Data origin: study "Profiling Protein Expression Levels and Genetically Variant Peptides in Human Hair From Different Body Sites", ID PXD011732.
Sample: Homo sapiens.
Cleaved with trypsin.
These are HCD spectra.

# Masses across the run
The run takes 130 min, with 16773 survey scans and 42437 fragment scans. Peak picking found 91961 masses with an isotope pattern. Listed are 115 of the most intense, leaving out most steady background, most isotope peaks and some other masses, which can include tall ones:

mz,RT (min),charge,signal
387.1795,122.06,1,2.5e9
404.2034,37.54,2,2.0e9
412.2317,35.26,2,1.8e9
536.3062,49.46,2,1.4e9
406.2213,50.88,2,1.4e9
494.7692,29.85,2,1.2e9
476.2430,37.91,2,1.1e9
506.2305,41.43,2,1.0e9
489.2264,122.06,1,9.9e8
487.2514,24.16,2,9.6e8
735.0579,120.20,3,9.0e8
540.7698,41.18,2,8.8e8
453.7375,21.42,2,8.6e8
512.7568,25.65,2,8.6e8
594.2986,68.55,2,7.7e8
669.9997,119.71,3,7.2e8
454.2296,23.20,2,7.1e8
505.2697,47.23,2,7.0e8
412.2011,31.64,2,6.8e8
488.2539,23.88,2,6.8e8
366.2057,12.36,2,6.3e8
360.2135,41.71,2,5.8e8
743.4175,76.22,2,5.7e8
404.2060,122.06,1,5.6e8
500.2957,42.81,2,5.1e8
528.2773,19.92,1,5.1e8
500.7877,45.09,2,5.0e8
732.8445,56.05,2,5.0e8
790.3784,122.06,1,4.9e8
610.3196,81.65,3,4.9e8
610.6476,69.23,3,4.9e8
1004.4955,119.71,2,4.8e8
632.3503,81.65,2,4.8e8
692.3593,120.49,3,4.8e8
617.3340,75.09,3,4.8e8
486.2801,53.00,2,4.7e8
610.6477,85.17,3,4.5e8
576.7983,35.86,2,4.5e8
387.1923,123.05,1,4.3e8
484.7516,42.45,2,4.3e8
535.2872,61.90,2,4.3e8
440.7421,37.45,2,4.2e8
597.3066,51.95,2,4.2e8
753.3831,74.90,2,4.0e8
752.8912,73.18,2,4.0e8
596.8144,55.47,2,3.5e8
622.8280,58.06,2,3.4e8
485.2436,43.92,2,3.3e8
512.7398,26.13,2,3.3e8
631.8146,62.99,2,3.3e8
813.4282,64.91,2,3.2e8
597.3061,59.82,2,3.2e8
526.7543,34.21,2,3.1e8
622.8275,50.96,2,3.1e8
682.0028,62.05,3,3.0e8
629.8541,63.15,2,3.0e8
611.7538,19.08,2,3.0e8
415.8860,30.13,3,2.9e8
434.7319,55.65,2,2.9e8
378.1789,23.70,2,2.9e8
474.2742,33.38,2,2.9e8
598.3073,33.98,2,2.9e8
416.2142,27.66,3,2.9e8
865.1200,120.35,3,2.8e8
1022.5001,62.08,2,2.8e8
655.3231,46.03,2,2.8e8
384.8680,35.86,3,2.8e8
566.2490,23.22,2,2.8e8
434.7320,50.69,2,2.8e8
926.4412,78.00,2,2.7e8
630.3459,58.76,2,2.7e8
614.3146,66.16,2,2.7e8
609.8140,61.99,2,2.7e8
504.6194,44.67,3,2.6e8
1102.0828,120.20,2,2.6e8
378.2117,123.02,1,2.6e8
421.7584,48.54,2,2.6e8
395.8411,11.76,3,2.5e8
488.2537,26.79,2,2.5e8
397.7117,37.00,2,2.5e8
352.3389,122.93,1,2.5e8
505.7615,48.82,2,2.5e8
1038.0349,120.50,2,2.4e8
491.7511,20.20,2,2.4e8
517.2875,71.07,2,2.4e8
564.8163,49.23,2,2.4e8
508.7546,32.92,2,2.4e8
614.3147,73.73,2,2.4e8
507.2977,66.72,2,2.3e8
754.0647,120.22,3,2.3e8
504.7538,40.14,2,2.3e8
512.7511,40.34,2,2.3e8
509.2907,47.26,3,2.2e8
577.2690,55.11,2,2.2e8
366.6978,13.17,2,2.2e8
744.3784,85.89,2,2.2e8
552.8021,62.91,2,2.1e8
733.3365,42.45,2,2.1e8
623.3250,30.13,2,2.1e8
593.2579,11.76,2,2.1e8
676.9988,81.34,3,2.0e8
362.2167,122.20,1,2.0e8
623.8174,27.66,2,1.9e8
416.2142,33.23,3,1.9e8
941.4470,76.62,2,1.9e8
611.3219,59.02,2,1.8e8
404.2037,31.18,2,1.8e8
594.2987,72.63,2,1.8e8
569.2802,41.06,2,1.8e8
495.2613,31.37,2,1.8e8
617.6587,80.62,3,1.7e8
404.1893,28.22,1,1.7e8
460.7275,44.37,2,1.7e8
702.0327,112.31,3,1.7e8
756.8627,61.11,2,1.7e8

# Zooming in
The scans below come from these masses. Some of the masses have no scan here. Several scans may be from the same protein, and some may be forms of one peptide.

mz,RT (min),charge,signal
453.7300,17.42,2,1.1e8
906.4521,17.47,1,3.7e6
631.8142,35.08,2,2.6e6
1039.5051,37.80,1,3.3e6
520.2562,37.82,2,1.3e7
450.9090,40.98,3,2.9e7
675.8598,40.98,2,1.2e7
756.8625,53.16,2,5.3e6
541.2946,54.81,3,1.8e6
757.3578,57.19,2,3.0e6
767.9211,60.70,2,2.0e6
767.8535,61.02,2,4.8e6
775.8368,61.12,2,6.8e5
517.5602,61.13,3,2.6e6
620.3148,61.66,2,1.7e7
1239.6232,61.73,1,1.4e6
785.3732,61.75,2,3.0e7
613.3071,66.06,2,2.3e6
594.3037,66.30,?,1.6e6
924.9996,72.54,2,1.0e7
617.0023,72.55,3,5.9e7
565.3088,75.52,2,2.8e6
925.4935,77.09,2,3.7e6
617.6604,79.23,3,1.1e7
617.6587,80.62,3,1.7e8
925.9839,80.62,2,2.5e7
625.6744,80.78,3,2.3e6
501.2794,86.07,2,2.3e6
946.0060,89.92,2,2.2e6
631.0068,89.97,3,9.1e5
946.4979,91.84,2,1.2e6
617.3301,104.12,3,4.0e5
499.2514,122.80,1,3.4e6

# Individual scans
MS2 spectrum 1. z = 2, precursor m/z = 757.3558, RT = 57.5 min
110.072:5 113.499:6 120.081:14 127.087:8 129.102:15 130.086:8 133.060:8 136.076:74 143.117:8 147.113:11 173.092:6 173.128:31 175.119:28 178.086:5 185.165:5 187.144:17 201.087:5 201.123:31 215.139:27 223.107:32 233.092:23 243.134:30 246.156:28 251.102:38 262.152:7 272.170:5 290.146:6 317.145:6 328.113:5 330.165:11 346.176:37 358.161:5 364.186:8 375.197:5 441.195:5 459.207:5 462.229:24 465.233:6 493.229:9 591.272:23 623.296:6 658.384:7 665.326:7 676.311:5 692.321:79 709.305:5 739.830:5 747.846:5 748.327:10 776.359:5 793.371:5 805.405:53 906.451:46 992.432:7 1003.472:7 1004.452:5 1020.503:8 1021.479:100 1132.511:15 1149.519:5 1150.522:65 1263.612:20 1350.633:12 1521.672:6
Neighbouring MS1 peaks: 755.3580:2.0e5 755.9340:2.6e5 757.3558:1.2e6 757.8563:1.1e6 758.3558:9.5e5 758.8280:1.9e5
Peptide call: YSLEN(+0.98)TLTESEAR
Assignment confidence: almost certain, 99%
Protein: Keratin, type I cuticular Ha3-II (KRT33B, Q14525) (or a close relative)
Ion assignments: 136.076 is immonium Y, 173.092 is int. EA-CO, 173.128 is int. SL-CO, 175.119 is y1, 187.144 is int. TL-CO, 201.087 is int. EA, 201.123 is int. SL, 215.139 is int. TL, 223.107 is a2, 233.092 is b2-H2O, 243.134 is int. LE, 246.156 is y2, 251.102 is b2, 330.165 is int. SLE, 346.176 is b3-H2O, 358.161 is int. LEN(+0.98), 364.186 is b3, 375.197 is y3, 459.207 is int. LEN(+0.98)T, 462.229 is y4, 465.233 is a4, 493.229 is b4, 591.272 is y5, 623.296 is y11-H2O++, 692.321 is y6, 709.305 is b6, 805.405 is y7, 906.451 is y8, 1003.472 is y9-H2O, 1004.452 is y9-NH3, 1021.479 is y9, 1132.511 is y10-H2O, 1150.522 is y10, 1263.612 is y11, 1350.633 is y12

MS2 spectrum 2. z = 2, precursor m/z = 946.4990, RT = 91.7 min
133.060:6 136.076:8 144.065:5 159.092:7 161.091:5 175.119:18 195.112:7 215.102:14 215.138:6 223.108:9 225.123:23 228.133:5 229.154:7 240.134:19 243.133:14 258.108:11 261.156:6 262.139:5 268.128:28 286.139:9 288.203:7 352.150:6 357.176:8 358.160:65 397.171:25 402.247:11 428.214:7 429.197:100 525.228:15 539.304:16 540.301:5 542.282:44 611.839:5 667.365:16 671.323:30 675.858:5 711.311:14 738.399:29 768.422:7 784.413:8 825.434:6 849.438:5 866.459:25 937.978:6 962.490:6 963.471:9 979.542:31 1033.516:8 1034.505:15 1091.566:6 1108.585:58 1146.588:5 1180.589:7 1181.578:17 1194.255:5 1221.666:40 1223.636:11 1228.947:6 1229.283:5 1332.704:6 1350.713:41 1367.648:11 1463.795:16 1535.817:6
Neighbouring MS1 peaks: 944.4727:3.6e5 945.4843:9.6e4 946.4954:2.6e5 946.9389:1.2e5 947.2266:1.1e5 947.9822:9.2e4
Peptide call: (+43.01)-TVNALEIELQAQHNLR
Assignment confidence: more likely than not, 80%
Protein: Keratin, type I cuticular Ha3-II (KRT33B, Q14525) (or a close relative), if the peptide is right
Ion assignments: 175.119 is y1, 288.203 is y2, 402.247 is y3, 428.214 is int. NALE, 539.304 is y4, 667.365 is y5, 675.858 is y11++, 738.399 is y6, 784.413 is b7, 849.438 is y7-NH3, 866.459 is y7, 979.542 is y8, 1091.566 is y9-NH3, 1108.585 is y9, 1221.666 is y10, 1332.704 is y11-H2O, 1350.713 is y11, 1463.795 is y12

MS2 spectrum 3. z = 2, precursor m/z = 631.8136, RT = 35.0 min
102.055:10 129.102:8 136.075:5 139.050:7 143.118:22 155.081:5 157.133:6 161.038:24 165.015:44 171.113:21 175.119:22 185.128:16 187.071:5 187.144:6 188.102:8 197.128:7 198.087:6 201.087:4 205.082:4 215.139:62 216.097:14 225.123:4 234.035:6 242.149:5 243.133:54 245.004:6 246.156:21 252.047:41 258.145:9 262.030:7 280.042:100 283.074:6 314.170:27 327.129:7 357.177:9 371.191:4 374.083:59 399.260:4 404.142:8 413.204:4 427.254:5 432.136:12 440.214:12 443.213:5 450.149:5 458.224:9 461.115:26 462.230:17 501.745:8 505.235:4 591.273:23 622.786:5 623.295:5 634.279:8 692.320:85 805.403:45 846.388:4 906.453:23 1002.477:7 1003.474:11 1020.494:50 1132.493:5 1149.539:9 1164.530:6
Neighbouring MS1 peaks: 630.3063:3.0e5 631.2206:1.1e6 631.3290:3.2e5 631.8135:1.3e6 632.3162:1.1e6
Against scan 1, the neutral mass is about 251.08 Da lighter. The peaks in common include scan 1's y1, y2, y4, y5, y6, y7 and y8. Shifted by that mass: that scan's b6 to 458.224 (b4 here).
Peptide call: LENTLTESEAR
Assignment confidence: almost certain, 99%
Protein: Keratin, type I cuticular Ha3-II (KRT33B, Q14525) (or a close relative)
Ion assignments: 102.055 is immonium E, 175.119 is y1, 188.102 is int. NT-CO, 198.087 is int. NT-H2O, 201.087 is int. EA, 215.139 is a2, 216.097 is int. NT, 225.123 is b2-H2O, 243.133 is b2, 246.156 is y2, 357.177 is b3, 440.214 is b4-H2O, 458.224 is b4, 462.230 is y4, 501.745 is y9-H2O++, 591.273 is y5, 623.295 is precursor-NH3++, 692.320 is y6, 805.403 is y7, 906.453 is y8, 1002.477 is y9-H2O, 1003.474 is y9-NH3, 1020.494 is y9, 1149.539 is y10

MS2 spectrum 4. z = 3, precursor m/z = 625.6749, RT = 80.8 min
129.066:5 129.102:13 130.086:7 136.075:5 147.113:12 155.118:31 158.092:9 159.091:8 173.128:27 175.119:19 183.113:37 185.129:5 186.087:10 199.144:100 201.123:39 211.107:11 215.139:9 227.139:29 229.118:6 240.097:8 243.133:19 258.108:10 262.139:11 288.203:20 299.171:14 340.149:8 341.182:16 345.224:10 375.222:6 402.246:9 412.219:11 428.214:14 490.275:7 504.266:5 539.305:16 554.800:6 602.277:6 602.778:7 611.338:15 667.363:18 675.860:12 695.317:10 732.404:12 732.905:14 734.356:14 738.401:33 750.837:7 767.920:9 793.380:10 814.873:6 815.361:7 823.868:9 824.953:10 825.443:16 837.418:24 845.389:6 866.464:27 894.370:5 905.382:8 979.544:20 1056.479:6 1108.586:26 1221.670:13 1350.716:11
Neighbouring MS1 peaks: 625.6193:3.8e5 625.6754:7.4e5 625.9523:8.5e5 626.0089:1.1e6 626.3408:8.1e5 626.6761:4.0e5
Peptide call: (+26.02)-TVNALEIELQAQHNLR
Assignment confidence: more likely than not, 80%
Protein: Keratin, type I cuticular Ha3-II (KRT33B, Q14525) (or a close relative), if the peptide is right
Ion assignments: 158.092 is y1-NH3, 175.119 is y1, 185.129 is int. AL, 186.087 is int. NA, 199.144 is a2, 215.139 is int. LE-CO, 227.139 is b2, 243.133 is int. LE, 288.203 is y2, 299.171 is int. NAL, 341.182 is b3, 402.246 is y3, 412.219 is b4, 428.214 is int. NALE, 490.275 is y8++, 539.305 is y4, 554.800 is y9++, 611.338 is y10++, 667.363 is y5, 675.860 is y11++, 732.404 is y12++, 732.905 is y12++ M+1, 738.401 is y6, 767.920 is y13++, 866.464 is y7, 979.544 is y8, 1108.586 is y9, 1221.670 is y10, 1350.716 is y11

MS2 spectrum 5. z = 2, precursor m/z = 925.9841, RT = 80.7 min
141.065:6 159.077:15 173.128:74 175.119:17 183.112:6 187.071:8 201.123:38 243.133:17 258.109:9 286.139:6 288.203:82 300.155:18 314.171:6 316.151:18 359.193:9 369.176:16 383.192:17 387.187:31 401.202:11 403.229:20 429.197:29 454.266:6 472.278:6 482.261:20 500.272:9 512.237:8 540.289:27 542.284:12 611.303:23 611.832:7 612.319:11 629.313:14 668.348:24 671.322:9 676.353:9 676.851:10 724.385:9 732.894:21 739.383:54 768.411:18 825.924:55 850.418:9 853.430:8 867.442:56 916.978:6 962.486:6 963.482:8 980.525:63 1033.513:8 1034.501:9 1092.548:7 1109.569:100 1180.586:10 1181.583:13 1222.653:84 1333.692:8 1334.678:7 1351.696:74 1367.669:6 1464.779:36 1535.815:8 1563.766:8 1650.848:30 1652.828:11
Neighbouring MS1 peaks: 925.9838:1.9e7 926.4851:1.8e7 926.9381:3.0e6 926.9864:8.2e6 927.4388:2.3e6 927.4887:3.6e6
Peptide call: TVN(+0.98)ALEIELQAQHN(+0.98)LR
Assignment confidence: almost certain, 99%
Protein: Keratin, type I cuticular Ha3-II (KRT33B, Q14525) (or a close relative)
Ion assignments: 159.077 is int. N(+0.98)A-CO, 173.128 is a2, 175.119 is y1, 183.112 is b2-H2O, 187.071 is int. N(+0.98)A, 201.123 is b2, 243.133 is int. LE, 286.139 is int. VN(+0.98)A, 288.203 is y2, 300.155 is int. N(+0.98)AL, 314.171 is int. ALE, 316.151 is b3, 359.193 is a4, 369.176 is b4-H2O, 387.187 is b4, 403.229 is y3, 429.197 is int. N(+0.98)ALE, 472.278 is a5, 482.261 is b5-H2O, 500.272 is b5, 540.289 is y4, 611.303 is b6-H2O, 611.832 is y10++, 629.313 is b6, 668.348 is y5, 676.353 is y11++, 676.851 is y11++ M+1, 724.385 is b7-H2O, 732.894 is y12++, 739.383 is y6, 768.411 is y13++, 825.924 is y14++, 850.418 is y7-NH3, 853.430 is b8-H2O, 867.442 is y7, 916.978 is precursor-H2O++, 980.525 is y8, 1092.548 is y9-NH3, 1109.569 is y9, 1222.653 is y10, 1333.692 is y11-H2O, 1334.678 is y11-NH3, 1351.696 is y11, 1464.779 is y12, 1535.815 is y13, 1563.766 is b14, 1650.848 is y14

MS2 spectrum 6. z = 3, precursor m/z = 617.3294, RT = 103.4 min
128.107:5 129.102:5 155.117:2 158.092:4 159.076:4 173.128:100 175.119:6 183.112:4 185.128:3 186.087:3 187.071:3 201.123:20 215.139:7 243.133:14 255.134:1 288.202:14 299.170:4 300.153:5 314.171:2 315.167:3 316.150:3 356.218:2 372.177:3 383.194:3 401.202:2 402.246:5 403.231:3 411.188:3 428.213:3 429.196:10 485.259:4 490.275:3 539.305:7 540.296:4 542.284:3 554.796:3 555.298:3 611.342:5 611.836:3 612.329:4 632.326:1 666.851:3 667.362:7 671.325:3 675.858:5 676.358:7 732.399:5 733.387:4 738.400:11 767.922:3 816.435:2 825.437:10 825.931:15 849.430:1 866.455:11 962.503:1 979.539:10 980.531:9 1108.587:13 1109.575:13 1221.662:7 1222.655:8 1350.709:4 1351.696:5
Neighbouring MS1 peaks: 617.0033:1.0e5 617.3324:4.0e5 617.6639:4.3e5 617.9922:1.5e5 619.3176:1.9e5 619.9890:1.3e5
Against scan 5, the neutral mass is about 0.99 Da lighter. Shared peaks include that scan's b2, b3, y1 and y2. Shifted by that mass: that scan's y3 to 402.246, y4 to 539.305, y5 to 667.362, y6 to 738.400, y7 to 866.455.
Peptide call: TVN(+0.98)ALEIELQAQHNLR
Assignment confidence: highly likely, 90%
Protein: Keratin, type I cuticular Ha3-II (KRT33B, Q14525) (or a close relative)
Ion assignments: 158.092 is y1-NH3, 159.076 is int. N(+0.98)A-CO, 173.128 is a2, 175.119 is y1, 183.112 is b2-H2O, 185.128 is int. AL, 187.071 is int. N(+0.98)A, 201.123 is b2, 215.139 is int. LE-CO, 243.133 is int. LE, 288.202 is y2, 300.153 is int. N(+0.98)AL, 314.171 is int. ALE, 316.150 is b3, 356.218 is int. LEI, 372.177 is int. EIE, 402.246 is y3, 429.196 is int. N(+0.98)ALE, 485.259 is int. LEIE, 490.275 is y8++, 539.305 is y4, 554.796 is y9++, 555.298 is y9++ M+1, 611.342 is y10++, 666.851 is y11-H2O++, 667.362 is y5, 675.858 is y11++, 676.358 is y11++ M+1, 732.399 is y12++, 738.400 is y6, 767.922 is y13++, 816.435 is y14-H2O++, 825.437 is y14++, 849.430 is y7-NH3, 866.455 is y7, 979.539 is y8, 1108.587 is y9, 1221.662 is y10, 1222.655 is y10 M+1, 1350.709 is y11

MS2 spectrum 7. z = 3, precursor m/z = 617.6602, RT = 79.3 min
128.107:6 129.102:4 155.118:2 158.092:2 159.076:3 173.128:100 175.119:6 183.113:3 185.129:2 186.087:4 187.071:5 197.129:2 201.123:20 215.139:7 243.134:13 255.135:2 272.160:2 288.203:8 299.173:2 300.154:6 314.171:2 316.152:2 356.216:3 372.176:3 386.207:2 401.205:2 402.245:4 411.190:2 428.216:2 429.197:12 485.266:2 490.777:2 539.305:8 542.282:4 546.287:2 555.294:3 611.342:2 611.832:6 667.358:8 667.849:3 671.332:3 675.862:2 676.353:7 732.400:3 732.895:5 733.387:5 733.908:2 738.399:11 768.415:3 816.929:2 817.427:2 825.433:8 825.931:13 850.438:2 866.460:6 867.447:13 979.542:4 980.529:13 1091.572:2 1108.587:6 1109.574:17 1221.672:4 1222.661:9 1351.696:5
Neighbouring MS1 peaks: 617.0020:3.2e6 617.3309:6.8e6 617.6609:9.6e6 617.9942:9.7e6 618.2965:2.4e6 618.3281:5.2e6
The same neutral mass as scan 5, at another charge. A modification may sit on another residue here, which would move the fragments between the two sites. The peaks in common include that scan's y9, y10, y10++, y11, y11++, y12++, y13++ and y14++.
Peptide call: TVN(+0.98)ALEIELQ(+0.98)AQHNLR
Assignment confidence: highly likely, 95%
Protein: Keratin, type I cuticular Ha3-II (KRT33B, Q14525) (or a close relative)
Ion assignments: 158.092 is y1-NH3, 159.076 is int. N(+0.98)A-CO, 173.128 is a2, 175.119 is y1, 183.113 is b2-H2O, 185.129 is int. AL, 187.071 is int. N(+0.98)A, 201.123 is b2, 215.139 is int. LE-CO, 243.134 is int. LE, 288.203 is y2, 300.154 is int. N(+0.98)AL, 314.171 is int. ALE, 316.152 is b3, 372.176 is int. EIE, 402.245 is y3, 429.197 is int. N(+0.98)ALE, 490.777 is y8++, 539.305 is y4, 546.287 is y9-H2O++, 555.294 is y9++, 611.832 is y10++, 667.358 is y5, 667.849 is y11-NH3++, 676.353 is y11++, 732.895 is y12++, 738.399 is y6, 768.415 is y13++, 816.929 is y14-H2O++, 817.427 is y14-NH3++, 825.931 is y14++, 866.460 is y15-H2O++, 867.447 is y7, 980.529 is y8, 1091.572 is y9-H2O, 1109.574 is y9, 1222.661 is y10, 1351.696 is y11

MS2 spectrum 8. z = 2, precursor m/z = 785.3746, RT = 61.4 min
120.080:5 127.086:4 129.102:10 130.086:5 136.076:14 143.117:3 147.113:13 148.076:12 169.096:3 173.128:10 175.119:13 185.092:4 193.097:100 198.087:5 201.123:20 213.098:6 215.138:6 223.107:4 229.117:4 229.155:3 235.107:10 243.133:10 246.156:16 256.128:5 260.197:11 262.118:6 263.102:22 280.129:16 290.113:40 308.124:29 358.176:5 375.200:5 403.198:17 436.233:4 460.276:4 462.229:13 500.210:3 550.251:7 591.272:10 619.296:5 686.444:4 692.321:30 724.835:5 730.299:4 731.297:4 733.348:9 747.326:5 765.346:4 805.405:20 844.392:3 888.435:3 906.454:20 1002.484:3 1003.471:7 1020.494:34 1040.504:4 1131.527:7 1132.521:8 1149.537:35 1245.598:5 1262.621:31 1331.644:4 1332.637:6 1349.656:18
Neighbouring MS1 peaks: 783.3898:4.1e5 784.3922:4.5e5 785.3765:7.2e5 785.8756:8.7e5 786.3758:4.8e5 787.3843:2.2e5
Against scan 1, this peptide measures about 56.04 Da heavier. Recurring here: that scan's y1, y2, y3, y4, y5, y6, y7 and y8. Moved by the same mass: scan 1's b6 to 765.346.
Peptide call: (+57.02)-YSLENTLTESEAR
Assignment confidence: highly likely, 85%
Protein: Keratin, type I cuticular Ha3-II (KRT33B, Q14525) (or a close relative)
Ion assignments: 136.076 is immonium Y, 173.128 is int. SL-CO, 175.119 is y1, 193.097 is a1, 201.123 is int. SL, 215.138 is int. TL, 243.133 is int. LE, 246.156 is y2, 280.129 is a2, 290.113 is b2-H2O, 308.124 is b2, 358.176 is y3-NH3, 375.200 is y3, 403.198 is b3-H2O, 462.229 is y4, 550.251 is b4, 591.272 is y5, 692.321 is y6, 747.326 is b6-H2O, 765.346 is b6, 805.405 is y7, 888.435 is y8-H2O, 906.454 is y8, 1002.484 is y9-H2O, 1003.471 is y9-NH3, 1020.494 is y9, 1131.527 is y10-H2O, 1132.521 is y10-NH3, 1149.537 is y10, 1245.598 is y11-NH3, 1262.621 is y11, 1331.644 is y12-H2O, 1332.637 is y12-NH3, 1349.656 is y12

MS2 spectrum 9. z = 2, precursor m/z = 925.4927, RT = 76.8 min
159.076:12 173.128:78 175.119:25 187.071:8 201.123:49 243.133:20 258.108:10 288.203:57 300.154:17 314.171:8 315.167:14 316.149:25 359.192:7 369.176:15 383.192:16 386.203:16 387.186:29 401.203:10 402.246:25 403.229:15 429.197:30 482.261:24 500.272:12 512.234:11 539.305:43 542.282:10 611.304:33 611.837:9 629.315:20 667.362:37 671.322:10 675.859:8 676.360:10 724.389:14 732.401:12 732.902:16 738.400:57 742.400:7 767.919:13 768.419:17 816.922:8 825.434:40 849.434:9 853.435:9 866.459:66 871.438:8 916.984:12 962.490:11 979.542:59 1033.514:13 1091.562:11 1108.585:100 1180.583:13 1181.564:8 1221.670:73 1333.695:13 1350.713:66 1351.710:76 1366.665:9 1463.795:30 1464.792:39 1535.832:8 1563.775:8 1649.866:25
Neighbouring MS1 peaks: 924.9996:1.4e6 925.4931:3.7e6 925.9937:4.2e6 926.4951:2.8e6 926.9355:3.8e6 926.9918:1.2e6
The same neutral mass as scan 6, at another charge, but 27 min earlier. Shared peaks include that scan's y8, y9, y10, y11, y11++, y12++, y13++ and y14++.
Peptide call: TVN(+0.98)ALEIELQAQHNLR
Assignment confidence: almost certain, 98%
Protein: Keratin, type I cuticular Ha3-II (KRT33B, Q14525) (or a close relative)
Ion assignments: 159.076 is int. N(+0.98)A-CO, 173.128 is a2, 175.119 is y1, 187.071 is int. N(+0.98)A, 201.123 is b2, 243.133 is int. LE, 288.203 is y2, 300.154 is int. N(+0.98)AL, 314.171 is int. ALE, 316.149 is b3, 359.192 is a4, 369.176 is b4-H2O, 387.186 is b4, 402.246 is y3, 429.197 is int. N(+0.98)ALE, 482.261 is b5-H2O, 500.272 is b5, 539.305 is y4, 611.304 is b6-H2O, 629.315 is b6, 667.362 is y5, 675.859 is y11++, 676.360 is y11++ M+1, 724.389 is b7-H2O, 732.401 is y12++, 732.902 is y12++ M+1, 738.400 is y6, 742.400 is b7, 767.919 is y13++, 768.419 is y13++ M+1, 816.922 is y14-NH3++, 825.434 is y14++, 849.434 is y7-NH3, 853.435 is b8-H2O, 866.459 is y7, 871.438 is b8, 916.984 is precursor-NH3++, 979.542 is y8, 1091.562 is y9-NH3, 1108.585 is y9, 1221.670 is y10, 1333.695 is y11-NH3, 1350.713 is y11, 1351.710 is y11 M+1, 1463.795 is y12, 1464.792 is y12 M+1, 1649.866 is y14

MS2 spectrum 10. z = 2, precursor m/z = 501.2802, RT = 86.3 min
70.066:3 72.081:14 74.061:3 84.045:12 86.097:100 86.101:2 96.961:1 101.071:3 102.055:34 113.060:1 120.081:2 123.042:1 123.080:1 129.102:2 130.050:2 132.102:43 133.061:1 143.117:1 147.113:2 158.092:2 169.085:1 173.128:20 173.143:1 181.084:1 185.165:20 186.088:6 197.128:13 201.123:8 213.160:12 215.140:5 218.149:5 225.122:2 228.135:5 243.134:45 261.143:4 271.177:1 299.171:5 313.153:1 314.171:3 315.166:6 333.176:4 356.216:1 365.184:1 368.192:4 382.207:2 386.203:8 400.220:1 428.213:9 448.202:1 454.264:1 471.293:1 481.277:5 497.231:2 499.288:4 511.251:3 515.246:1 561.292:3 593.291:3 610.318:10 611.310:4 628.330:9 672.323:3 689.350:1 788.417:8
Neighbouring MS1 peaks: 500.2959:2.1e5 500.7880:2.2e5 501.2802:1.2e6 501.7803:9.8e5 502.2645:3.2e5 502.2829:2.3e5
Peptide call: TVNALEIEL
Assignment confidence: almost certain, 99%
Protein: Keratin, type I cuticular Ha3-II (KRT33B, Q14525) (or a close relative)
Ion assignments: 72.081 is immonium V, 74.061 is a1, 84.045 is immonium E-H2O, 86.097 is immonium L/I, 102.055 is immonium E, 132.102 is y1, 158.092 is int. NA-CO, 173.128 is a2, 186.088 is int. NA, 201.123 is b2, 243.134 is y2-H2O, 261.143 is y2, 299.171 is int. NAL, 314.171 is int. ALE, 315.166 is b3, 356.216 is y3-H2O, 368.192 is b4-H2O, 386.203 is b4, 428.213 is int. NALE, 471.293 is a5, 481.277 is b5-H2O, 499.288 is b5, 610.318 is b6-H2O, 628.330 is b6

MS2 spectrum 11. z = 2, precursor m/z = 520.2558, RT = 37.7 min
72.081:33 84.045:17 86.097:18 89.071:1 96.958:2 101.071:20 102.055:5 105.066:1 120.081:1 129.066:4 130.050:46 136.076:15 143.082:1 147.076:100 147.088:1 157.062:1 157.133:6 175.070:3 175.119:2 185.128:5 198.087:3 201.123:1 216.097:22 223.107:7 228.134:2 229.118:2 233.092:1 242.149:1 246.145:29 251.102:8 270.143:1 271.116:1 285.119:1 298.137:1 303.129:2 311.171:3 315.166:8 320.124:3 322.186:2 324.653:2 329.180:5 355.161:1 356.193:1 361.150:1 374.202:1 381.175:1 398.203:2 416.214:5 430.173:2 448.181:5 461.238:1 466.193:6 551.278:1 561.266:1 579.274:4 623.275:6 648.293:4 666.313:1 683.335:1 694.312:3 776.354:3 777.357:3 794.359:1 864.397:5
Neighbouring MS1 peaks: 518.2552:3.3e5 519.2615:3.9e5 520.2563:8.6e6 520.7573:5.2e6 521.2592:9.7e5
Peptide call: YSSQLSQVQ
Assignment confidence: almost certain, 99%
Protein: Keratin, type I cuticular Ha3-II (KRT33B, Q14525) (or a close relative)
Ion assignments: 72.081 is immonium V, 84.045 is immonium Q-NH3, 86.097 is immonium L/I, 101.071 is immonium Q, 129.066 is y1-H2O, 130.050 is y1-NH3, 136.076 is immonium Y, 147.076 is y1, 157.062 is int. SS-H2O, 175.070 is int. SS, 198.087 is int. SQ-H2O, 201.123 is int. LS, 216.097 is int. SQ, 223.107 is a2, 228.134 is y2-H2O, 229.118 is y2-NH3, 233.092 is b2-H2O, 242.149 is int. QL, 246.145 is y2, 251.102 is b2, 285.119 is int. SSQ-H2O, 303.129 is int. SSQ, 311.171 is int. SQL-H2O, 315.166 is int. SQV, 320.124 is b3-H2O, 329.180 is int. SQL, 356.193 is y3-H2O, 374.202 is y3, 416.214 is int. SSQL, 448.181 is b4-H2O, 461.238 is y4, 466.193 is b4, 551.278 is a5, 561.266 is b5-H2O, 579.274 is b5, 648.293 is b6-H2O, 666.313 is b6, 776.354 is b7-H2O, 794.359 is b7

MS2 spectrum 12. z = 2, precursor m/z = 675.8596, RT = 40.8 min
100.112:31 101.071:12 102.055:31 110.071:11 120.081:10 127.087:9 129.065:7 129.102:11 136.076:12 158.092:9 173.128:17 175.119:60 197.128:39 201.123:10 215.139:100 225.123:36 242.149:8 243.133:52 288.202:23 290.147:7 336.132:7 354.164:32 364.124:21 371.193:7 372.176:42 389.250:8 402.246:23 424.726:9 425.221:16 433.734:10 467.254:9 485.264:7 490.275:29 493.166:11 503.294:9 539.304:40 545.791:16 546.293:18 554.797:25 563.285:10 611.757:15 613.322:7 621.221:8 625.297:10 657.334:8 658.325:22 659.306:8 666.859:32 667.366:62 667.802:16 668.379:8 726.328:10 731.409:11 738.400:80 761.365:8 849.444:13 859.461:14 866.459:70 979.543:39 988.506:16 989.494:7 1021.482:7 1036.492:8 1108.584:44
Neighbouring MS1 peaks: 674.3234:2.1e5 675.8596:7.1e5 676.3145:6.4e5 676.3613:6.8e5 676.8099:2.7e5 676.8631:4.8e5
Relative to scan 6, this peptide measures about 499.26 Da lighter. The peaks in common include that scan's y4, y5, y6, y7, y8, y8++, y9 and y9++.
Peptide call: EIELQAQHNLR
Assignment confidence: almost certain, 99%
Protein: Keratin, type I cuticular Ha3-II (KRT33B, Q14525) (or a close relative)
Ion assignments: 101.071 is immonium Q, 102.055 is a1, 110.071 is immonium H, 158.092 is y1-NH3, 175.119 is y1, 215.139 is a2, 225.123 is b2-H2O, 242.149 is int. LQ, 243.133 is b2, 288.202 is y2, 354.164 is b3-H2O, 371.193 is int. ELQ, 372.176 is b3, 402.246 is y3, 425.221 is y7-NH3++, 433.734 is y7++, 467.254 is b4-H2O, 485.264 is b4, 490.275 is y8++, 539.304 is y4, 545.791 is y9-H2O++, 546.293 is y9-H2O++ M+1, 554.797 is y9++, 613.322 is b5, 666.859 is precursor-H2O++, 667.366 is y5, 738.400 is y6, 866.459 is y7, 979.543 is y8, 1108.584 is y9

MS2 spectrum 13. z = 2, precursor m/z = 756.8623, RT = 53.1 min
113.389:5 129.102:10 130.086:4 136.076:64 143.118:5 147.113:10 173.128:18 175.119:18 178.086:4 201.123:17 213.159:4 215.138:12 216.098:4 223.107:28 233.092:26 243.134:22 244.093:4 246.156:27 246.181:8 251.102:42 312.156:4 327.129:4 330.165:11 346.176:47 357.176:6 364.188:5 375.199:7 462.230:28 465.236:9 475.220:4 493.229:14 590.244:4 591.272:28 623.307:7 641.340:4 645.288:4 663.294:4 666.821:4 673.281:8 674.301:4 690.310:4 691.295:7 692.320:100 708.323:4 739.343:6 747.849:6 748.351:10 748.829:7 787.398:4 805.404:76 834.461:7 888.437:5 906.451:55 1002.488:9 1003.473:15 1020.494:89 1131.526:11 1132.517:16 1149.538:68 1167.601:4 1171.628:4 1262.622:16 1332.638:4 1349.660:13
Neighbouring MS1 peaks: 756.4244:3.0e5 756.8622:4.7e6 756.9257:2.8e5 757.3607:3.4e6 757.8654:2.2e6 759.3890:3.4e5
Compared with scan 8, this peptide measures about 57.02 Da lighter. Shared peaks include scan 8's y5, y6, y7, y8, y9, y10, y11 and y12. Moved by the same mass: scan 8's b2 to 251.102, b4 to 493.229, b6 to 708.323.
Peptide call: YSLENTLTESEAR
Assignment confidence: almost certain, 99%
Protein: Keratin, type I cuticular Ha3-II (KRT33B, Q14525) (or a close relative)
Ion assignments: 136.076 is immonium Y, 173.128 is int. SL-CO, 175.119 is y1, 201.123 is int. SL, 215.138 is int. TL, 216.098 is int. NT, 223.107 is a2, 233.092 is b2-H2O, 243.134 is int. LE, 244.093 is int. EN, 246.156 is y2, 251.102 is b2, 312.156 is int. SLE-H2O, 330.165 is int. SLE, 346.176 is b3-H2O, 357.176 is int. LEN, 364.188 is b3, 375.199 is y3, 462.230 is y4, 465.236 is a4, 475.220 is b4-H2O, 493.229 is b4, 590.244 is b5-NH3, 591.272 is y5, 623.307 is y11-NH3++, 666.821 is y12-NH3++, 690.310 is b6-H2O, 691.295 is b6-NH3, 692.320 is y6, 708.323 is b6, 748.351 is precursor-NH3++, 787.398 is y7-H2O, 805.404 is y7, 888.437 is y8-H2O, 906.451 is y8, 1002.488 is y9-H2O, 1003.473 is y9-NH3, 1020.494 is y9, 1131.526 is y10-H2O, 1132.517 is y10-NH3, 1149.538 is y10, 1262.622 is y11, 1332.638 is y12-NH3, 1349.660 is y12

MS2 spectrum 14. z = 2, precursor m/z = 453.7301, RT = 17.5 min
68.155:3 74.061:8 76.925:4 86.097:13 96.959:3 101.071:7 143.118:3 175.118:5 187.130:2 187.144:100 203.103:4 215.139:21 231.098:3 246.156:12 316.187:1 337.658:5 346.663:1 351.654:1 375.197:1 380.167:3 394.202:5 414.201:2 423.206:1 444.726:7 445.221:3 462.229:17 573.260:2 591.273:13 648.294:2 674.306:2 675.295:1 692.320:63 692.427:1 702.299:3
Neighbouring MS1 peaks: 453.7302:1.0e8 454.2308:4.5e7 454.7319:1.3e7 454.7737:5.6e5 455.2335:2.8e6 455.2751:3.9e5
Relative to scan 3, the neutral mass is about 356.17 Da lighter. Shared peaks include scan 3's y1, y2, y4, y5 and y6.
Peptide call: TLTESEAR
Assignment confidence: almost certain, 99%
Protein: Keratin, type I cuticular Ha3-II (KRT33B, Q14525) (or a close relative)
Ion assignments: 74.061 is a1, 86.097 is immonium L/I, 175.118 is y1, 187.144 is a2, 203.103 is int. TE-CO, 215.139 is b2, 231.098 is int. TE, 246.156 is y2, 316.187 is b3, 337.658 is y6-H2O++, 346.663 is y6++, 375.197 is y3, 394.202 is y7-H2O++, 444.726 is precursor-H2O++, 462.229 is y4, 573.260 is y5-H2O, 591.273 is y5, 674.306 is y6-H2O, 675.295 is y6-NH3, 692.320 is y6

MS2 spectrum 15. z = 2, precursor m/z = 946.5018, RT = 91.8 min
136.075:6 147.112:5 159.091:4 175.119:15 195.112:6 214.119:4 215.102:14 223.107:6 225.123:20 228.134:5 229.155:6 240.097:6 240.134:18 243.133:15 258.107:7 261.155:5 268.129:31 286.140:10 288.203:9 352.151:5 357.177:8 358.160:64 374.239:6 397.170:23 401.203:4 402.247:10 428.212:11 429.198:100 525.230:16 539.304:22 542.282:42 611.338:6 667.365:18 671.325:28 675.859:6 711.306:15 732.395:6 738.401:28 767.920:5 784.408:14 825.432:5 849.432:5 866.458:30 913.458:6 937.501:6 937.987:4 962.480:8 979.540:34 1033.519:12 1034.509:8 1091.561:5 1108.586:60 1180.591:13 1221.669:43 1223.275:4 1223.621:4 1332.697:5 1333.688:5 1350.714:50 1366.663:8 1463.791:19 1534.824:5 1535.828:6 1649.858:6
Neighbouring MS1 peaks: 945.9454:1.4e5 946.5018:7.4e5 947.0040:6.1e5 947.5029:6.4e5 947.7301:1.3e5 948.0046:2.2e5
Against scan 7, this peptide measures about 41.03 Da heavier. Recurring here: scan 7's y1, y2, y3, y4, y5 and y6.
Peptide call: (+43.01)-TVNALEIELQAQHNLR
Assignment confidence: more likely than not, 80%
Protein: Keratin, type I cuticular Ha3-II (KRT33B, Q14525) (or a close relative), if the peptide is right
Ion assignments: 175.119 is y1, 214.119 is int. VN, 225.123 is int. LE-H2O, 228.134 is int. NL, 243.133 is int. LE, 288.203 is y2, 402.247 is y3, 428.212 is int. NALE, 539.304 is y4, 611.338 is y10++, 667.365 is y5, 675.859 is y11++, 732.395 is y12++, 738.401 is y6, 767.920 is y13++, 849.432 is y7-NH3, 866.458 is y7, 913.458 is b8, 937.501 is precursor-H2O++, 937.987 is precursor-NH3++, 979.540 is y8, 1091.561 is y9-NH3, 1108.586 is y9, 1221.669 is y10, 1332.697 is y11-H2O, 1333.688 is y11-NH3, 1350.714 is y11, 1463.791 is y12, 1534.824 is y13, 1535.828 is y13 M+1

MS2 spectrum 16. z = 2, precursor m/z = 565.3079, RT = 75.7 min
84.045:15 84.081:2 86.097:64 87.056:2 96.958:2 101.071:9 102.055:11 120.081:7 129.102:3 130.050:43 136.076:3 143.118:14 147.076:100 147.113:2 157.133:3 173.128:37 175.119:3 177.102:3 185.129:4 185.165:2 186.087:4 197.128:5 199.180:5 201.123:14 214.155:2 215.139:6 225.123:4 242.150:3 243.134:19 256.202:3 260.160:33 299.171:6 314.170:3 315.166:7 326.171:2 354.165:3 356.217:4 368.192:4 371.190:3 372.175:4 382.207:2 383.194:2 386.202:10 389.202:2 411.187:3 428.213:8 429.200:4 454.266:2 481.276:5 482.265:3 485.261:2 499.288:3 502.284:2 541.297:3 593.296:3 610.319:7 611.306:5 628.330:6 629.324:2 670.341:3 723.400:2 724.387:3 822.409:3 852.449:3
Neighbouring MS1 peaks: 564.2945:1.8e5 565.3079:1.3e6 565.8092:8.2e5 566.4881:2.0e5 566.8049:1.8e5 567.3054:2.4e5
Against scan 10, this peptide measures about 128.06 Da heavier. Shared peaks include scan 10's b2, b3, b4, b5 and b6. Moved by the same mass: that scan's y1 to 260.160 (y2 here), y2 to 389.202 (y3 here).
Peptide call: TVNALEIELQ
Assignment confidence: almost certain, 99%
Protein: Keratin, type I cuticular Ha3-II (KRT33B, Q14525) (or a close relative)
Ion assignments: 84.045 is immonium E-H2O, 86.097 is immonium L/I, 87.056 is immonium N, 101.071 is immonium Q, 102.055 is immonium E, 130.050 is y1-NH3, 147.076 is y1, 157.133 is int. AL-CO, 173.128 is a2, 185.129 is int. AL, 186.087 is int. NA, 201.123 is b2, 242.150 is y2-H2O, 243.134 is y2-NH3, 260.160 is y2, 299.171 is int. NAL, 314.170 is int. ALE, 315.166 is b3, 356.217 is int. LEI, 368.192 is b4-H2O, 371.190 is y3-H2O, 372.175 is y3-NH3, 386.202 is b4, 389.202 is y3, 428.213 is int. NALE, 481.276 is b5-H2O, 482.265 is b5-NH3, 485.261 is y4-NH3, 499.288 is b5, 502.284 is y4, 610.319 is b6-H2O, 611.306 is b6-NH3, 628.330 is b6, 723.400 is b7-H2O, 724.387 is b7-NH3, 852.449 is b8-H2O

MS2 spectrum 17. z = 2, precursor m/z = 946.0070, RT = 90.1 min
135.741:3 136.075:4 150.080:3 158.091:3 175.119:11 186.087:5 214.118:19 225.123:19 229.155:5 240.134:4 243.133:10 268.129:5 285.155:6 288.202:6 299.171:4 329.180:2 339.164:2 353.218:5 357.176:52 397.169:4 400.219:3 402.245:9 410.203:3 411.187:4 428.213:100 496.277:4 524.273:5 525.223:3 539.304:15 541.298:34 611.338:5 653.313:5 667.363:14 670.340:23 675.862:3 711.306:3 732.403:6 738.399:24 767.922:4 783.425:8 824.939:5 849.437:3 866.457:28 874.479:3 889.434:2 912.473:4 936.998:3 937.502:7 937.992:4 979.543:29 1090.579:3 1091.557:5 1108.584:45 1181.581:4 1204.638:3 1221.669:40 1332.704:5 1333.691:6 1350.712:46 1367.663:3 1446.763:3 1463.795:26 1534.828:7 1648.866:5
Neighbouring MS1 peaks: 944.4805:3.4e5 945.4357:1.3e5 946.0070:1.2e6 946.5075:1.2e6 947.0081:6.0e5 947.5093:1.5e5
Compared with scan 7, the neutral mass is about 40.04 Da heavier. Shared peaks include that scan's y1, y2, y3, y4, y5 and y6.
Peptide call: (+42.01)-TVNALEIELQAQHNLR
Assignment confidence: highly likely, 90%
Protein: Keratin, type I cuticular Ha3-II (KRT33B, Q14525) (or a close relative)
Ion assignments: 158.091 is y1-NH3, 175.119 is y1, 186.087 is int. NA, 214.118 is int. VN, 225.123 is b2-H2O, 243.133 is b2, 285.155 is int. VNA, 288.202 is y2, 299.171 is int. NAL, 329.180 is a3, 339.164 is b3-H2O, 357.176 is b3, 400.219 is a4, 402.245 is y3, 410.203 is b4-H2O, 411.187 is b4-NH3, 428.213 is b4, 524.273 is b5-NH3, 539.304 is y4, 541.298 is b5, 611.338 is y10++, 653.313 is b6-NH3, 667.363 is y5, 670.340 is b6, 675.862 is y11++, 732.403 is y12++, 738.399 is y6, 767.922 is y13++, 783.425 is b7, 824.939 is y14++, 849.437 is y7-NH3, 866.457 is y7, 874.479 is y15++, 912.473 is b8, 936.998 is precursor-H2O++, 979.543 is y8, 1090.579 is y9-H2O, 1091.557 is y9-NH3, 1108.584 is y9, 1204.638 is y10-NH3, 1221.669 is y10, 1332.704 is y11-H2O, 1333.691 is y11-NH3, 1350.712 is y11, 1446.763 is y12-NH3, 1463.795 is y12, 1534.828 is y13, 1648.866 is y14

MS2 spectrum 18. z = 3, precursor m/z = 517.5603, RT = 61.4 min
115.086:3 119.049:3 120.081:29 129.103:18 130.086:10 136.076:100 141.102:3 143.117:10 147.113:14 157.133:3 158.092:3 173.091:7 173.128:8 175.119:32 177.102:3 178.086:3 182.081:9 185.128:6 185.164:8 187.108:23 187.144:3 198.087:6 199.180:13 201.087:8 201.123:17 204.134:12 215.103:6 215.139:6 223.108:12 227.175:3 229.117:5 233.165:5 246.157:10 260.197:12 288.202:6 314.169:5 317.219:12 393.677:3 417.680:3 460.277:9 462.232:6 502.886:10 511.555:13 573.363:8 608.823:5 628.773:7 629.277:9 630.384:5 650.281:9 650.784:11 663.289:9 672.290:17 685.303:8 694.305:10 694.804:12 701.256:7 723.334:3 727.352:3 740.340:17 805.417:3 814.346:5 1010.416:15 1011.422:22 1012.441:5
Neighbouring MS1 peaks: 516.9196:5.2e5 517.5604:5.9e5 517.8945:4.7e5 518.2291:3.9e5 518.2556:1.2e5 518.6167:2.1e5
Against scan 8, the neutral mass is about 19.08 Da lighter. Shared peaks include scan 8's y1, y2, y4 and y7.
Peptide call: YSLENTLTESEAR with a calcium ion in place of two protons (+37.947 Da) (unlocalised)
Assignment confidence: highly likely, 90%
Protein: Keratin, type I cuticular Ha3-II (KRT33B, Q14525) (or a close relative)
Ion assignments: 136.076 is immonium Y, 158.092 is y1-NH3, 175.119 is y1, 223.108 is a2, 246.157 is y2, 462.232 is y4, 511.555 is precursor-H2O+++, 650.784 is y11++, 685.303 is y12-H2O++, 694.305 is y12++, 694.804 is y12++ M+1, 805.417 is y7

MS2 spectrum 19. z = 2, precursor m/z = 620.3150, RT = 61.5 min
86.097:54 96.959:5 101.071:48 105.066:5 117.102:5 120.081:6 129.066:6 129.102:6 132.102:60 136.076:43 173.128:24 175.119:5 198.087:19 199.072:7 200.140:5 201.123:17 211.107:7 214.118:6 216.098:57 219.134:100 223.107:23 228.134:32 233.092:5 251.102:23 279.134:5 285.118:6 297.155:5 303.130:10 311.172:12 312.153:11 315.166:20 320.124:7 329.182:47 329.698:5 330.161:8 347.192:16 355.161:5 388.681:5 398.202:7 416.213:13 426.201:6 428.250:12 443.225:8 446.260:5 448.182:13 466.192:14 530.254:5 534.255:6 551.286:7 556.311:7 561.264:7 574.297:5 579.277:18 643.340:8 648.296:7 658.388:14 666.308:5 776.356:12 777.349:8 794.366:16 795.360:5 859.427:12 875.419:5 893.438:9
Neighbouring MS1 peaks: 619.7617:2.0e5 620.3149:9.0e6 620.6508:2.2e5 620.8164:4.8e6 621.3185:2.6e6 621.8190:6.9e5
Relative to scan 11, the neutral mass is about 200.12 Da heavier. Shared peaks include scan 11's b2, b4, b5, b6 and b7. Moved by the same mass: that scan's y1 to 347.192 (y3 here), y2 to 446.260 (y4 here).
Peptide call: YSSQLSQVQSL
Assignment confidence: almost certain, 99%
Protein: Keratin, type I cuticular Ha3-II (KRT33B, Q14525) (or a close relative)
Ion assignments: 86.097 is immonium L/I, 101.071 is immonium Q, 132.102 is y1, 136.076 is immonium Y, 198.087 is int. SQ-H2O, 200.140 is int. QV-CO, 201.123 is y2-H2O, 216.098 is int. SQ, 219.134 is y2, 223.107 is a2, 228.134 is int. QV, 233.092 is b2-H2O, 251.102 is b2, 285.118 is int. SSQ-H2O, 297.155 is int. SQV-H2O, 303.130 is int. SSQ, 315.166 is int. SQV, 320.124 is b3-H2O, 329.182 is y3-H2O, 347.192 is y3, 416.213 is int. SSQL, 428.250 is y4-H2O, 443.225 is int. SQVQ, 446.260 is y4, 448.182 is b4-H2O, 466.192 is b4, 551.286 is a5, 556.311 is y5-H2O, 561.264 is b5-H2O, 579.277 is b5, 643.340 is y6-H2O, 648.296 is b6-H2O, 666.308 is b6, 776.356 is b7-H2O, 794.366 is b7, 875.419 is b8-H2O, 893.438 is b8

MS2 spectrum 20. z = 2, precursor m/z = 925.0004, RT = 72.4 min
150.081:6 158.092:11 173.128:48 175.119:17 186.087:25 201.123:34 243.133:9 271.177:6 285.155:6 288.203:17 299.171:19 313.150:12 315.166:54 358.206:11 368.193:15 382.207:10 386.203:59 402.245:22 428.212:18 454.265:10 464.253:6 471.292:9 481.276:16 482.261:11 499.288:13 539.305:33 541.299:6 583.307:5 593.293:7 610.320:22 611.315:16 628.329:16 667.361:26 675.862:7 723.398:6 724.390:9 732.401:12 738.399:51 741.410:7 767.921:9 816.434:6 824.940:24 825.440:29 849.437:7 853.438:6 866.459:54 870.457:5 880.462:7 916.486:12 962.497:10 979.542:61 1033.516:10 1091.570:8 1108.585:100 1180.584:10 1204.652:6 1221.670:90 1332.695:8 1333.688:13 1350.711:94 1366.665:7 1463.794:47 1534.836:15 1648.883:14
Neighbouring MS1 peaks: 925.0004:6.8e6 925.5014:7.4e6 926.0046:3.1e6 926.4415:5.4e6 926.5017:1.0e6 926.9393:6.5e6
Relative to scan 6, this peptide measures about 0.98 Da lighter. The peaks in common include scan 6's y7, y8, y9, y10, y11, y11++, y12++ and y13++. Shifted by that mass, divided by the ion's charge: scan 6's b3 to 315.166, y14++ to 824.940.
Peptide call: TVNALEIELQAQHNLR
Assignment confidence: almost certain, 99%
Protein: Keratin, type I cuticular Ha3-II (KRT33B, Q14525) (or a close relative)
Ion assignments: 158.092 is y1-NH3, 173.128 is a2, 175.119 is y1, 186.087 is int. NA, 201.123 is b2, 243.133 is int. LE, 271.177 is y2-NH3, 285.155 is int. VNA, 288.203 is y2, 299.171 is int. NAL, 315.166 is b3, 358.206 is a4, 368.193 is b4-H2O, 386.203 is b4, 402.245 is y3, 428.212 is int. NALE, 471.292 is a5, 481.276 is b5-H2O, 482.261 is b5-NH3, 499.288 is b5, 539.305 is y4, 610.320 is b6-H2O, 628.329 is b6, 667.361 is y5, 675.862 is y11++, 723.398 is b7-H2O, 732.401 is y12++, 738.399 is y6, 741.410 is b7, 767.921 is y13++, 816.434 is y14-NH3++, 824.940 is y14++, 825.440 is y14++ M+1, 849.437 is y7-NH3, 866.459 is y7, 870.457 is b8, 916.486 is precursor-NH3++, 979.542 is y8, 1108.585 is y9, 1204.652 is y10-NH3, 1221.670 is y10, 1332.695 is y11-H2O, 1333.688 is y11-NH3, 1350.711 is y11, 1463.794 is y12, 1534.836 is y13, 1648.883 is y14

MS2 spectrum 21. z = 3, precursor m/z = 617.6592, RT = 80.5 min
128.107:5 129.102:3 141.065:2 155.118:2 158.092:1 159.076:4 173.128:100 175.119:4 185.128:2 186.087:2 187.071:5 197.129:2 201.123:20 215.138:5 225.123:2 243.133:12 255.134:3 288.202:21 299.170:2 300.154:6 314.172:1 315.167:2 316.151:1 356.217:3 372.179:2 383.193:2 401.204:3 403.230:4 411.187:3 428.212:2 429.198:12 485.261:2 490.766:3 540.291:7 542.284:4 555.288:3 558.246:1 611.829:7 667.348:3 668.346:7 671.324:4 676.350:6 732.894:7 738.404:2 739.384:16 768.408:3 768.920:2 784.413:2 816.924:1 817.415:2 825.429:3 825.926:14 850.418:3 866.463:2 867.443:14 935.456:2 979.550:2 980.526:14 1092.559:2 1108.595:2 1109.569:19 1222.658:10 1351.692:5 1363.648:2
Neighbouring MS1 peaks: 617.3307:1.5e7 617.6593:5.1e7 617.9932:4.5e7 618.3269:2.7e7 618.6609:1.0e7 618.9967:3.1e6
The same neutral mass as scan 5, in a different charge state and at about the same time. Shared peaks include scan 5's y9, y10, y10++, y11, y11++, y12++, y13++ and y14++.
Peptide call: TVN(+0.98)ALEIELQAQHN(+0.98)LR
Assignment confidence: almost certain, 99%
Protein: Keratin, type I cuticular Ha3-II (KRT33B, Q14525) (or a close relative)
Ion assignments: 158.092 is y1-NH3, 159.076 is int. N(+0.98)A-CO, 173.128 is a2, 175.119 is y1, 185.128 is int. AL, 187.071 is int. N(+0.98)A, 201.123 is b2, 215.138 is int. LE-CO, 225.123 is int. LE-H2O, 243.133 is int. LE, 288.202 is y2, 300.154 is int. N(+0.98)AL, 314.172 is int. ALE, 316.151 is b3, 356.217 is int. LEI, 372.179 is int. EIE, 403.230 is y3, 429.198 is int. N(+0.98)ALE, 485.261 is int. LEIE, 490.766 is y8++, 540.291 is y4, 555.288 is y9++, 611.829 is y10++, 667.348 is y11-H2O++, 668.346 is y5, 676.350 is y11++, 732.894 is y12++, 739.384 is y6, 768.408 is y13++, 816.924 is y14-H2O++, 817.415 is y14-NH3++, 825.926 is y14++, 850.418 is y7-NH3, 867.443 is y7, 980.526 is y8, 1109.569 is y9, 1222.658 is y10, 1351.692 is y11

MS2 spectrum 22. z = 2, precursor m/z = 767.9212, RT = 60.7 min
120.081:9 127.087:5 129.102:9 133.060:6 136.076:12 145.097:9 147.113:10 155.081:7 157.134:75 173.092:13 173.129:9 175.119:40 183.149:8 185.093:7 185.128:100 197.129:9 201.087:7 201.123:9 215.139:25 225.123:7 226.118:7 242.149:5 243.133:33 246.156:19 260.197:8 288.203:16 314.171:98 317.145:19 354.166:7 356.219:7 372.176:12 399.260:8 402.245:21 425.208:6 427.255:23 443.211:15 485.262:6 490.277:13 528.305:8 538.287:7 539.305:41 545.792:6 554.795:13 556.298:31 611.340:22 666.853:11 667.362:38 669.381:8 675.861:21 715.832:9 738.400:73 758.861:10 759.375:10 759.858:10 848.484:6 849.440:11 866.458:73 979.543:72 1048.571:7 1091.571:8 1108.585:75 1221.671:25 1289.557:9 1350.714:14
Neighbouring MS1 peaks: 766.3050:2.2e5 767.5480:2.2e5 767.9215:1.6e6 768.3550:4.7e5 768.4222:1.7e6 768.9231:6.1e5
Compared with scan 12, this peptide measures about 184.12 Da heavier. Recurring here: scan 12's y4, y5, y6, y7, y8, y8++, y9 and y9++. Shifted by that mass: scan 12's b2 to 427.255 (b4 here), b3 to 556.298 (b5 here), b4 to 669.381 (b6 here).
Peptide call: ALEIELQAQHNLR
Assignment confidence: almost certain, 99%
Protein: Keratin, type I cuticular Ha3-II (KRT33B, Q14525) (or a close relative)
Ion assignments: 157.134 is a2, 175.119 is y1, 185.128 is b2, 215.139 is int. LE-CO, 225.123 is int. LE-H2O, 242.149 is int. LQ, 243.133 is int. LE, 288.203 is y2, 314.171 is b3, 354.166 is int. EIE-H2O, 356.219 is int. LEI, 372.176 is int. EIE, 399.260 is a4, 402.245 is y3, 427.255 is b4, 485.262 is int. LEIE, 490.277 is y8++, 528.305 is a5, 538.287 is b5-H2O, 539.305 is y4, 545.792 is y9-H2O++, 554.795 is y9++, 556.298 is b5, 611.340 is y10++, 666.853 is y11-H2O++, 667.362 is y5, 669.381 is b6, 675.861 is y11++, 738.400 is y6, 849.440 is y7-NH3, 866.458 is y7, 979.543 is y8, 1108.585 is y9, 1221.671 is y10, 1350.714 is y11

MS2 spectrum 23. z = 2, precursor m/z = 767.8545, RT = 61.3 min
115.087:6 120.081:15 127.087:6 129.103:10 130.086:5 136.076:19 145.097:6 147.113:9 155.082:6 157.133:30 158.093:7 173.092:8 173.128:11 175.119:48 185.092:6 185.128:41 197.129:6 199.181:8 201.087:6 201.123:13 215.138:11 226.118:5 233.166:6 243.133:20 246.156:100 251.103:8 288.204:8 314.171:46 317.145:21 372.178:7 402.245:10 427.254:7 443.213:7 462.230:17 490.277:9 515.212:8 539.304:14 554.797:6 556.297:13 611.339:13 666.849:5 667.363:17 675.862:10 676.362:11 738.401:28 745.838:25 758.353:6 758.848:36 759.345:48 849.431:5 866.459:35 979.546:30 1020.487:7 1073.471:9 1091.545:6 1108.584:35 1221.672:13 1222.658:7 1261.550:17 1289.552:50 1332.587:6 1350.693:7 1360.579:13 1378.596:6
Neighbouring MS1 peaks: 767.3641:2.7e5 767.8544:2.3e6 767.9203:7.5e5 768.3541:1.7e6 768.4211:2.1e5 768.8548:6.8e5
Peptide call: unknown

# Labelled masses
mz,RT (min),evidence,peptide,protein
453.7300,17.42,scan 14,TLTESEAR,KRT33B (or a close relative)
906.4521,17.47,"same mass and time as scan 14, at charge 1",TLTESEAR,KRT33B (or a close relative)
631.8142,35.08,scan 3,LENTLTESEAR,KRT33B (or a close relative)
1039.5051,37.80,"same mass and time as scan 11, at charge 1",YSSQLSQVQ,KRT33B (or a close relative)
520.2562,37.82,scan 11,YSSQLSQVQ,KRT33B (or a close relative)
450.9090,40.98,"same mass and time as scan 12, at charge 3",EIELQAQHNLR,KRT33B (or a close relative)
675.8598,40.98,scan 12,EIELQAQHNLR,KRT33B (or a close relative)
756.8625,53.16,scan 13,YSLENTLTESEAR,KRT33B (or a close relative)
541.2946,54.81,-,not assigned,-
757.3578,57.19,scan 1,YSLEN(+0.98)TLTESEAR,KRT33B (or a close relative)
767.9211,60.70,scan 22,ALEIELQAQHNLR,KRT33B (or a close relative)
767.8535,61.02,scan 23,not assigned,-
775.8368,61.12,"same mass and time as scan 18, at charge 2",YSLENTLTESEAR with a calcium ion in place of two protons (+37.947 Da) (unlocalised),KRT33B (or a close relative)
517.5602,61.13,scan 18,"YSLENTLTESEAR plus a calcium ion in place of two protons (+37.947 Da), site not determined",KRT33B (or a close relative)
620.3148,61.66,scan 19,YSSQLSQVQSL,KRT33B (or a close relative)
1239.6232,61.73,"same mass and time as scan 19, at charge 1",YSSQLSQVQSL,KRT33B (or a close relative)
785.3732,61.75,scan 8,(+57.02)-YSLENTLTESEAR,KRT33B (or a close relative)
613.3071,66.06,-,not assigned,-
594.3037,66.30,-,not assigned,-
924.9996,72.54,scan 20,TVNALEIELQAQHNLR,KRT33B (or a close relative)
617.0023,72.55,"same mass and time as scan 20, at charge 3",TVNALEIELQAQHNLR,KRT33B (or a close relative)
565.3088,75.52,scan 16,TVNALEIELQ,KRT33B (or a close relative)
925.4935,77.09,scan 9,TVN(+0.98)ALEIELQAQHNLR,KRT33B (or a close relative)
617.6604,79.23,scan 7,TVN(+0.98)ALEIELQ(+0.98)AQHNLR,KRT33B (or a close relative)
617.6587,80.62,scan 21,TVN(+0.98)ALEIELQAQHN(+0.98)LR,KRT33B (or a close relative)
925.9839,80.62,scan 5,TVN(+0.98)ALEIELQAQHN(+0.98)LR,KRT33B (or a close relative)
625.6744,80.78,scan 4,(+26.02)-TVNALEIELQAQHNLR (uncertain),"KRT33B (or a close relative), if the peptide is right"
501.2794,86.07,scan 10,TVNALEIEL,KRT33B (or a close relative)
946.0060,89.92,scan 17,(+42.01)-TVNALEIELQAQHNLR,KRT33B (or a close relative)
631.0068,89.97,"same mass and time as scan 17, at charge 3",(+42.01)-TVNALEIELQAQHNLR,KRT33B (or a close relative)
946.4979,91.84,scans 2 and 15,(+43.01)-TVNALEIELQAQHNLR (uncertain),"KRT33B (or a close relative), if the peptide is right"
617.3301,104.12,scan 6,TVN(+0.98)ALEIELQAQHNLR,KRT33B (or a close relative)
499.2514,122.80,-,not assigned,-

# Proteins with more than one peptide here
- Scans 1, 3, 5, 6, 7, 8, 9, 10, 11, 12, 13, 14, 16, 17, 18, 19, 20, 21 and 22: 10 peptides of Keratin, type I cuticular Ha3-II (KRT33B, Q14525). These scans cover residues 278-317 of its 404 residues. 9 of the peptides could also come from a close relative. Scans 2, 4 and 15 may belong here too.